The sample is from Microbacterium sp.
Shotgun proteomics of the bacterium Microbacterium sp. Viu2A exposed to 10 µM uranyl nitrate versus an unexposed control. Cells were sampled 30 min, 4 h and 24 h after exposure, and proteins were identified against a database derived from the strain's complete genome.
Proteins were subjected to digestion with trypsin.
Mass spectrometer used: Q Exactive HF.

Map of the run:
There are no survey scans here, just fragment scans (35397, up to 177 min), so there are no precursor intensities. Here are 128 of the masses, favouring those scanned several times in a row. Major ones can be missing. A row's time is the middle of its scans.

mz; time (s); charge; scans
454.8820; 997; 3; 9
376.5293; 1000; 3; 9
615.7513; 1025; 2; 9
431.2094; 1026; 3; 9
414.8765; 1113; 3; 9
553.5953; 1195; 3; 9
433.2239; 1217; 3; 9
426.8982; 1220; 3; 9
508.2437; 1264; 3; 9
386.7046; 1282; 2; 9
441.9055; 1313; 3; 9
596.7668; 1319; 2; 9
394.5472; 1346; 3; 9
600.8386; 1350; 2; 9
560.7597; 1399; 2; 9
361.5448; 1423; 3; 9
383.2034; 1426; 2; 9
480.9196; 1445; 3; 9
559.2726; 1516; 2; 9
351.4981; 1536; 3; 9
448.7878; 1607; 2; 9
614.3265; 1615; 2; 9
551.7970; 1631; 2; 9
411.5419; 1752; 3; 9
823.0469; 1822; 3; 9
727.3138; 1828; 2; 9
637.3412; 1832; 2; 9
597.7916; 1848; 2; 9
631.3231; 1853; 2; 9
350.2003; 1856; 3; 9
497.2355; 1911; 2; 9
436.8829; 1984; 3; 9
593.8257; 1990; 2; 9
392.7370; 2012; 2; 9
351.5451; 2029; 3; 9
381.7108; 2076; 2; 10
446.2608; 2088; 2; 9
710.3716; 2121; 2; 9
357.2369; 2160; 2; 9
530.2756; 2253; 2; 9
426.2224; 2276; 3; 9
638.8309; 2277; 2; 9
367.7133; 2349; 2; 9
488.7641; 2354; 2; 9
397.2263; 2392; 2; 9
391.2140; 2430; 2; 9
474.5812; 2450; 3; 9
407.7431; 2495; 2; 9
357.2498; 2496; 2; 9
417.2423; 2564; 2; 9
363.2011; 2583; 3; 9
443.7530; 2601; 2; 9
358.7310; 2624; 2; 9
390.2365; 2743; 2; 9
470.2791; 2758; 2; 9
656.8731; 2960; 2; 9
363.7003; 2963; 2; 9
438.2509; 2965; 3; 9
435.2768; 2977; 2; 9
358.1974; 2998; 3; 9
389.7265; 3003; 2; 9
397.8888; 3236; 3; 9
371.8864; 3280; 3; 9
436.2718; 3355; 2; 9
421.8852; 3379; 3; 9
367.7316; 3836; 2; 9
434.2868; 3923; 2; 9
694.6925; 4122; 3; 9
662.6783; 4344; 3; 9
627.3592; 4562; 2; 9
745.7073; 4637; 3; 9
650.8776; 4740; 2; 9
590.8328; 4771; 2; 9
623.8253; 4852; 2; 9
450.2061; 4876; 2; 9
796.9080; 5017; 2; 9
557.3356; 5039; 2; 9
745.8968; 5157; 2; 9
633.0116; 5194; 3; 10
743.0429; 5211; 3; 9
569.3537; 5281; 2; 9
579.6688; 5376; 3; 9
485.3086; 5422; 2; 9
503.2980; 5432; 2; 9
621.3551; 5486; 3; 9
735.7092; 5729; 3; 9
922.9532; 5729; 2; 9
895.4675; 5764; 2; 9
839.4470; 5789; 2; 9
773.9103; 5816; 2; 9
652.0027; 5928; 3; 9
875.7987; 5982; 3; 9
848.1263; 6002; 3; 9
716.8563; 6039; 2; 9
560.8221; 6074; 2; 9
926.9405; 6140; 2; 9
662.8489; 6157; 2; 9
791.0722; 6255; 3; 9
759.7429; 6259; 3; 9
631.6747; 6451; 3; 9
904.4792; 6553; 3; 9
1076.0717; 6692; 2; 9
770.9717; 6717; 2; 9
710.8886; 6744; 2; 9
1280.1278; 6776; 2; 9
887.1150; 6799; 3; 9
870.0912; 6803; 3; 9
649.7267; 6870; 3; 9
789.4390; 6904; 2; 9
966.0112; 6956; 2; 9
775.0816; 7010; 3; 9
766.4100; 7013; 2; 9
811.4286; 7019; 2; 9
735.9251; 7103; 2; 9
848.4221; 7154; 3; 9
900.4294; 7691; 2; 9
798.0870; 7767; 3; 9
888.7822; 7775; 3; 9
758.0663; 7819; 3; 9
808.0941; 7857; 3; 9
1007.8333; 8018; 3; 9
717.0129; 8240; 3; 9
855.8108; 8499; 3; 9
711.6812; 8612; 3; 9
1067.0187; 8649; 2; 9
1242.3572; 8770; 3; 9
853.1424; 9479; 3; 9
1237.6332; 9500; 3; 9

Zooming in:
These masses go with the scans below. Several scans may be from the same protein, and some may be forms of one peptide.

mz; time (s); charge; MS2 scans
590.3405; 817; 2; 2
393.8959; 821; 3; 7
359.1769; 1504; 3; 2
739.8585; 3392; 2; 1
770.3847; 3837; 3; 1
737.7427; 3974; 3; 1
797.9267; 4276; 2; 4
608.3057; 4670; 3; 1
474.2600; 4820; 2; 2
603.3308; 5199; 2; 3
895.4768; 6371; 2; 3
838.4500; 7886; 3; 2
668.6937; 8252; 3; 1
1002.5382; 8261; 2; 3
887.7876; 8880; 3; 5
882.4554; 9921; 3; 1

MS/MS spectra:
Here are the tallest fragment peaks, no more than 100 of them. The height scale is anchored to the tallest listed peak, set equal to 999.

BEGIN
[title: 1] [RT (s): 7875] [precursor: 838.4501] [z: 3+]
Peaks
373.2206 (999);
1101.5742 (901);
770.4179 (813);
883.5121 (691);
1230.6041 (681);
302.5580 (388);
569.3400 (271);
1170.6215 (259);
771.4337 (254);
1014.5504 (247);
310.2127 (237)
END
Identified fragments:
  373.2206 y3 +PTR
  569.3400 y5 +PV
  770.4179 y7 +NS
  883.5121 y8 +I
  1014.5504 y9 +M
  1101.5742 y10 +S
  1230.6041 y11 +E
  1170.6215 b11
  310.2127 internal PVI
Candidate: MAKPVIVATQMLESMINSPVPTR (prob. 90%)
From: Pyruvate kinase (pyk, A0AAD4A091, Microbacterium maritypicum)

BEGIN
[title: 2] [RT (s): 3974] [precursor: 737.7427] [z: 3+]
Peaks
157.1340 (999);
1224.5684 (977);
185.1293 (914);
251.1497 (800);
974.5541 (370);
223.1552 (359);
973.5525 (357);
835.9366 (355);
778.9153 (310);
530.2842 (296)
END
Identified fragments:
  530.2842 y10²⁺
  778.9153 y15²⁺
  835.9366 y16²⁺ +N
  185.1293 b2 +AI
  157.1340 a2
Candidate: AILDKNVVLADGATVGVDRER (prob. 60%)
From: Glucose-1-phosphate adenylyltransferase (glgC, A0ACD4BAA2, Microbacterium maritypicum), if the peptide is right

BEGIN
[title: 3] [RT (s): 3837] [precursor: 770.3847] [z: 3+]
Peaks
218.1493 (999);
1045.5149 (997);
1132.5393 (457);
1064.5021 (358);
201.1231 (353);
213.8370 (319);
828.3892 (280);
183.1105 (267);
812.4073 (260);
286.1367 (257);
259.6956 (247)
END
Identified fragments:
  218.1493 y2 +AK
  1045.5149 y9
  1132.5393 y10 +S
  286.1367 b3 +LDG
  1064.5021 b11
  201.1231 a2
Candidate: LDGGTVHQGAQISPHFDSMLAK (prob. 60%)
From: Pyruvate carboxylase (F6W70_10440, A0AAD3X5Q4, Microbacterium maritypicum), if the peptide is right

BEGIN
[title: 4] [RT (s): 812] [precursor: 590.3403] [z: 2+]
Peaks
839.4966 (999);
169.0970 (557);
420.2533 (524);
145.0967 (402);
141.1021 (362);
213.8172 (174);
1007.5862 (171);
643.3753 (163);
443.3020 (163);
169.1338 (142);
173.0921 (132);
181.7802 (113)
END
Identified fragments:
  443.3020 y4
  643.3753 y6 +EA
  839.4966 y8 +PV
  420.2533 y8²⁺
  1007.5862 y10 +PA
  173.0921 b2 +AT
  145.0967 a2
  141.1021 internal PA-CO
  169.0970 internal PA
Candidate: ATPAPVEAPAKK (prob. 90%)
From: Large ribosomal subunit protein uL29 (rpmC, A0A4Y4B184, Microbacterium maritypicum)

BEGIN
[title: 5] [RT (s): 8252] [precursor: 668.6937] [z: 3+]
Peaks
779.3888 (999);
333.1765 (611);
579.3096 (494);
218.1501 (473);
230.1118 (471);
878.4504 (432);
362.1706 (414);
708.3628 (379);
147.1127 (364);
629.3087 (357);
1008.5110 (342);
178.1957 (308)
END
Identified fragments:
  147.1127 y1 +K
  218.1501 y2 +A
  333.1765 y3 +D
  579.3096 y5 +FV
  708.3628 y6 +E
  779.3888 y7 +A
  878.4504 y8 +V
  230.1118 b2 +TQ
  362.1706 internal FVD
Candidate: TQGGAITLAALEVAEFVDAK (prob. 90%)
From: Pyruvate kinase (pyk, A0AAD4A091, Microbacterium maritypicum)

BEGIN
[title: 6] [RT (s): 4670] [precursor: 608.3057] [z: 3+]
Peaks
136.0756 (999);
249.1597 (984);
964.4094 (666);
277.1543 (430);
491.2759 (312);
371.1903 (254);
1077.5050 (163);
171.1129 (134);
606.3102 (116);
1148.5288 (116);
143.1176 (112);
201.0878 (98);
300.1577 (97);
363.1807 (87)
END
Identified fragments:
  363.1807 y3 +GMR
  491.2759 y4 +K
  606.3102 y5 +D
  964.4094 y9
  1077.5050 y10 +I
  1148.5288 y11 +A
  277.1543 b2 +LY
  249.1597 a2
  143.1176 internal GL-CO
  171.1129 internal GL
  201.0878 internal EA
  300.1577 internal GLE
  371.1903 internal GLEA
  136.0756 imm. Y
Candidate: LYVGLEAIGDADDKGMR (prob. 90%)
From: Pyruvate carboxylase (F6W70_10440, A0AAD3X5Q4, Microbacterium maritypicum)

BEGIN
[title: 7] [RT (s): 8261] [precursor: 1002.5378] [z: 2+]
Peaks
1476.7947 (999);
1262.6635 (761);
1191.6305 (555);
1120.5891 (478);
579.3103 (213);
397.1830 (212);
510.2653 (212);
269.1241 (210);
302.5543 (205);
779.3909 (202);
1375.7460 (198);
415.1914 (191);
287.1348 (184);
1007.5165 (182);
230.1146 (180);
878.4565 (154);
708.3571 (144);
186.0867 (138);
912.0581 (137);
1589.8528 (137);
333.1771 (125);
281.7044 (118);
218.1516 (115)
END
Same neutral mass as scan 5, at another charge and at about the same time. Shared peaks include scan 5's b2, y2, y3, y5, y6, y7 and y8.
Identified fragments:
  218.1516 y2 +AK
  333.1771 y3 +D
  579.3103 y5 +FV
  708.3571 y6 +E
  779.3909 y7 +A
  878.4565 y8 +V
  1007.5165 y9 +E
  1120.5891 y10 +L
  1191.6305 y11 +A
  1262.6635 y12 +A
  1375.7460 y13 +L
  1476.7947 y14 +T
  1589.8528 y15 +I
  230.1146 b2 +TQ
  287.1348 b3 +G
  415.1914 b5 +GA
  269.1241 b3-H2O
  397.1830 b5-H2O
  510.2653 b6-H2O
  186.0867 internal QG
Candidate: TQGGAITLAALEVAEFVDAK (prob. 99%)
From: Pyruvate kinase (pyk, A0AAD4A091, Microbacterium maritypicum)

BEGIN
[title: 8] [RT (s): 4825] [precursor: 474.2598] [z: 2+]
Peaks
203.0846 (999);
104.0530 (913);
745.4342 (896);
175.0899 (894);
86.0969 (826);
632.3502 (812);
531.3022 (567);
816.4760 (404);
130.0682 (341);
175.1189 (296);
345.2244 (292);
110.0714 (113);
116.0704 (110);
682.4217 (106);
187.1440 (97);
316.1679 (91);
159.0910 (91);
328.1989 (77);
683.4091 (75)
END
Identified fragments:
  175.1189 y1 +R
  345.2244 y3 +GI
  531.3022 y4 +W
  632.3502 y5 +T
  745.4342 y6 +L
  816.4760 y7 +A
  203.0846 b2 +MA
  316.1679 b3 +L
  328.1989 y3-NH3
  175.0899 a2
  86.0969 imm. L/I
  104.0530 imm. M
  159.0910 imm. W
Candidate: MALTWGIR (prob. 99%)
From: Pyruvate kinase (pyk, A0AAD4A091, Microbacterium maritypicum)

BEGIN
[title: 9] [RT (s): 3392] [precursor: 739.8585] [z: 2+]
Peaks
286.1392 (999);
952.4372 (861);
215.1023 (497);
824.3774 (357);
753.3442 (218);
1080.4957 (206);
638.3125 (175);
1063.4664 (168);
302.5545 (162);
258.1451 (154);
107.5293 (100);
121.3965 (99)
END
Identified fragments:
  638.3125 y5
  753.3442 y6 +D
  824.3774 y7 +A
  952.4372 y9 +GA
  1080.4957 y10 +Q
  215.1023 b2 +VD
  286.1392 b3 +A
  1063.4664 y10-NH3
  258.1451 a3
Candidate: VDALQGAADAYQEK (prob. 99%)
From: Sugar ABC transporter substrate-binding protein (MLI01_03490, A0A4Y4B5H9, Microbacterium maritypicum)

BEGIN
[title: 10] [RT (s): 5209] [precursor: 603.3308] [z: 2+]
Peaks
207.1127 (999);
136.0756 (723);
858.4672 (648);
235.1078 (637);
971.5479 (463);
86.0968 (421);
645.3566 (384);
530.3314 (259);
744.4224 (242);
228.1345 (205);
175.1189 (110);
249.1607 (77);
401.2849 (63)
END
Identified fragments:
  175.1189 y1 +R
  401.2849 y3 +II
  530.3314 y4 +E
  645.3566 y5 +D
  744.4224 y6 +V
  858.4672 y7 +N
  971.5479 y8 +L
  235.1078 b2 +AY
  207.1127 a2
  228.1345 internal LN
  86.0968 imm. L/I
  136.0756 imm. Y
Candidate: AYLNVDEIIR (prob. 99%)
From: Pyruvate carboxylase (F6W70_10440, A0AAD3X5Q4, Microbacterium maritypicum)

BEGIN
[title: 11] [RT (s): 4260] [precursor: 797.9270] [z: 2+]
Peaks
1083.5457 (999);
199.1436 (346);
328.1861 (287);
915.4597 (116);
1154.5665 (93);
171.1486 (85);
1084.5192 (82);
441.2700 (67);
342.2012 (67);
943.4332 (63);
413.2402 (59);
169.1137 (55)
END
Identified fragments:
  915.4597 y8
  1083.5457 y10 +PA
  1154.5665 y11 +A
  199.1436 b2 +VV
  328.1861 b3 +E
  441.2700 b4 +I
  171.1486 a2
  342.2012 internal VEI
  413.2402 internal VEIA
Candidate: VVEIAPAPNLDDSVR (prob. 90%)
From: Pyruvate carboxylase (F6W70_10440, A0AAD3X5Q4, Microbacterium maritypicum)

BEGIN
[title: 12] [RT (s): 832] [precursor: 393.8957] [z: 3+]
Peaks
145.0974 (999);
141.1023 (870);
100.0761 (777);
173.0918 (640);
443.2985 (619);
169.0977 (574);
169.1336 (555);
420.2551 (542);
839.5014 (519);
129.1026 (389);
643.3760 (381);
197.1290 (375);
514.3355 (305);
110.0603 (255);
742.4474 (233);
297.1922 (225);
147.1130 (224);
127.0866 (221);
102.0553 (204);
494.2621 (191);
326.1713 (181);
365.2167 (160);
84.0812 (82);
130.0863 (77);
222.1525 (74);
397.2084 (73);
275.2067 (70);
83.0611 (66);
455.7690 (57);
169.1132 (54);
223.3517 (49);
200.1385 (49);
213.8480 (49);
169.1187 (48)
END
Same neutral mass as scan 4, in a different charge state and at about the same time. Shared peaks include that scan's b2, y4, y6, y8 and y8²⁺.
Identified fragments:
  147.1130 y1 +K
  275.2067 y2 +K
  443.2985 y4 +PA
  222.1525 y4²⁺
  514.3355 y5 +A
  643.3760 y6 +E
  742.4474 y7 +V
  839.5014 y8 +P
  420.2551 y8²⁺
  455.7690 y9²⁺ +A
  173.0918 b2 +AT
  129.1026 y1-H2O
  130.0863 y1-NH3
  145.0974 a2
  141.1023 internal PA-CO
  169.0977 internal PA
  169.1336 internal PV-CO
  197.1290 internal PV
  200.1385 internal AK
  297.1922 internal PAK
  326.1713 internal PVE
  365.2167 internal PAPV
  397.2084 internal APVE
  494.2621 internal PAPVE
  84.0812 imm. K-NH3
  102.0553 imm. E
Candidate: ATPAPVEAPAKK (prob. 99%)
From: Large ribosomal subunit protein uL29 (rpmC, A0A4Y4B184, Microbacterium maritypicum)

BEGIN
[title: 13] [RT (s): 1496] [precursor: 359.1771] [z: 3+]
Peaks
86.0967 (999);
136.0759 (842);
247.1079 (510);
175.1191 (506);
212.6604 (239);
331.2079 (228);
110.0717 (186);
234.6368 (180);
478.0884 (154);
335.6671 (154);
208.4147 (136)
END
Identified fragments:
  175.1191 y1 +R
  331.2079 y3 +GV
  234.6368 y4²⁺ +H
  335.6671 y6²⁺ +SD
  86.0967 imm. L/I
  110.0717 imm. H
  136.0759 imm. Y
Candidate: EYLSDHGVR (prob. 99%)
From: Carbohydrate kinase PfkB domain-containing protein (F6W70_13540, A0AAD3ZXZ3, Microbacterium maritypicum)

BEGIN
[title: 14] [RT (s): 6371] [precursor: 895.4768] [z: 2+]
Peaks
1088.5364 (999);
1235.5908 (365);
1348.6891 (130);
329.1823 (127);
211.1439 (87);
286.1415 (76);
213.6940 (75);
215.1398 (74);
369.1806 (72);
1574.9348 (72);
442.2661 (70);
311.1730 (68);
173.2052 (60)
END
Identified fragments:
  1088.5364 y10
  1348.6891 y12 +LF
  329.1823 b3 +LNT
  442.2661 b4 +L
  311.1730 b3-H2O
  215.1398 internal TL
Candidate: LNTLLFPAPTAEFAER (prob. 90%)
From: Pyruvate carboxylase (F6W70_10440, A0AAD3X5Q4, Microbacterium maritypicum)

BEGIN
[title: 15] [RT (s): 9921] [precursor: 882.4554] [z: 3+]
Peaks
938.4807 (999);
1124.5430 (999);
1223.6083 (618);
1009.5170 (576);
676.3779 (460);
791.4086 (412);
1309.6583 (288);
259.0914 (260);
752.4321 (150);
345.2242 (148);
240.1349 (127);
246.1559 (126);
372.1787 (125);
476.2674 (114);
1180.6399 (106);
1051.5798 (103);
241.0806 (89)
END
Identified fragments:
  246.1559 y2 +AR
  345.2242 y3 +V
  476.2674 y4 +M
  676.3779 y6 +SI
  791.4086 y7 +D
  1009.5170 y9 +AF
  1124.5430 y10 +D
  1223.6083 y11 +V
  752.4321 b7
  1051.5798 b10 +DAL
  1309.6583 b12 +EE
  241.0806 internal EE-H2O
  259.0914 internal EE
  372.1787 internal LEE
Candidate: VEKPQAVDALEEIVDAFDSIMVAR (prob. 98%)
From: Pyruvate kinase (pyk, A0AAD4A091, Microbacterium maritypicum)

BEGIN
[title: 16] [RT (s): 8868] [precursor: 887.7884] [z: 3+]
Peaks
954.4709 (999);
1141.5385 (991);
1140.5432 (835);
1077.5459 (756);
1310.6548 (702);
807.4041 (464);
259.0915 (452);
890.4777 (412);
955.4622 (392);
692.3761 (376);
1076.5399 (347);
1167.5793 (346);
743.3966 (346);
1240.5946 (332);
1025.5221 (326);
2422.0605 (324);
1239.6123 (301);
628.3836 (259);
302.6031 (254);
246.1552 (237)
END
Relative to scan 15, the neutral mass is about 16.00 Da heavier. The peaks in common include that scan's y2. Shifted by that mass: that scan's y6 to 692.3761, y7 to 807.4041, y9 to 1025.5221, y10 to 1140.5432, y11 to 1239.6123.
Identified fragments:
  246.1552 y2 +AR
  692.3761 y6
  807.4041 y7 +D
  954.4709 y8 +F
  1025.5221 y9 +A
  1140.5432 y10 +D
  1239.6123 y11 +V
  955.4622 y17²⁺
  890.4777 y8-CH4SO
  1076.5399 b20-H2O²⁺
  259.0915 internal EE
  1141.5385 y10 isotope
Candidate: VEKPQAVDALEEIVDAFDSIM(ox)VAR (prob. 90%)
From: Pyruvate kinase (pyk, A0AAD4A091, Microbacterium maritypicum)

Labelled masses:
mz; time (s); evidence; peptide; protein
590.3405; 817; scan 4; ATPAPVEAPAKK; rpmC
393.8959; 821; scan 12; ATPAPVEAPAKK; rpmC
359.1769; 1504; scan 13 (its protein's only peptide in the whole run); EYLSDHGVR; Carbohydrate kinase PfkB domain-containing protein (A0AAD3ZXZ3) (rests on one peptide)
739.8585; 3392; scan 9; VDALQGAADAYQEK; Sugar ABC transporter substrate-binding protein (A0A4Y4B5H9)
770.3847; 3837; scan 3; LDGGTVHQGAQISPHFDSMLAK (uncertain); Pyruvate carboxylase (A0AAD3X5Q4), if the peptide is right
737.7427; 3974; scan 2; AILDKNVVLADGATVGVDRER (uncertain); glgC, if the peptide is right
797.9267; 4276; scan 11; VVEIAPAPNLDDSVR; Pyruvate carboxylase (A0AAD3X5Q4)
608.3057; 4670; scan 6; LYVGLEAIGDADDKGMR; Pyruvate carboxylase (A0AAD3X5Q4)
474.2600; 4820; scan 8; MALTWGIR; pyk
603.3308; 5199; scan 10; AYLNVDEIIR; Pyruvate carboxylase (A0AAD3X5Q4)
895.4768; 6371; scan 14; LNTLLFPAPTAEFAER; Pyruvate carboxylase (A0AAD3X5Q4)
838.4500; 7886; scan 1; MAKPVIVATQMLESMINSPVPTR; pyk
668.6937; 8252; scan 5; TQGGAITLAALEVAEFVDAK; pyk
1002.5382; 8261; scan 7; TQGGAITLAALEVAEFVDAK; pyk
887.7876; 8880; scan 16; VEKPQAVDALEEIVDAFDSIM(ox)VAR; pyk
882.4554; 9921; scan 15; VEKPQAVDALEEIVDAFDSIMVAR; pyk

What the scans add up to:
- Scans 1, 5, 7, 8, 15 and 16: 4 peptides of Pyruvate kinase (pyk, A0AAD4A091, Microbacterium maritypicum). These scans cover residues 218-241, 267-289, 349-368 and 405-412 of its 482 residues.
- Scans 6, 10, 11 and 14: 4 peptides of Pyruvate carboxylase (F6W70_10440, A0AAD3X5Q4, Microbacterium maritypicum). These scans cover residues 60-69, 238-252, 963-978 and 1013-1029 of its 1135 residues. Scan 3 may belong here too.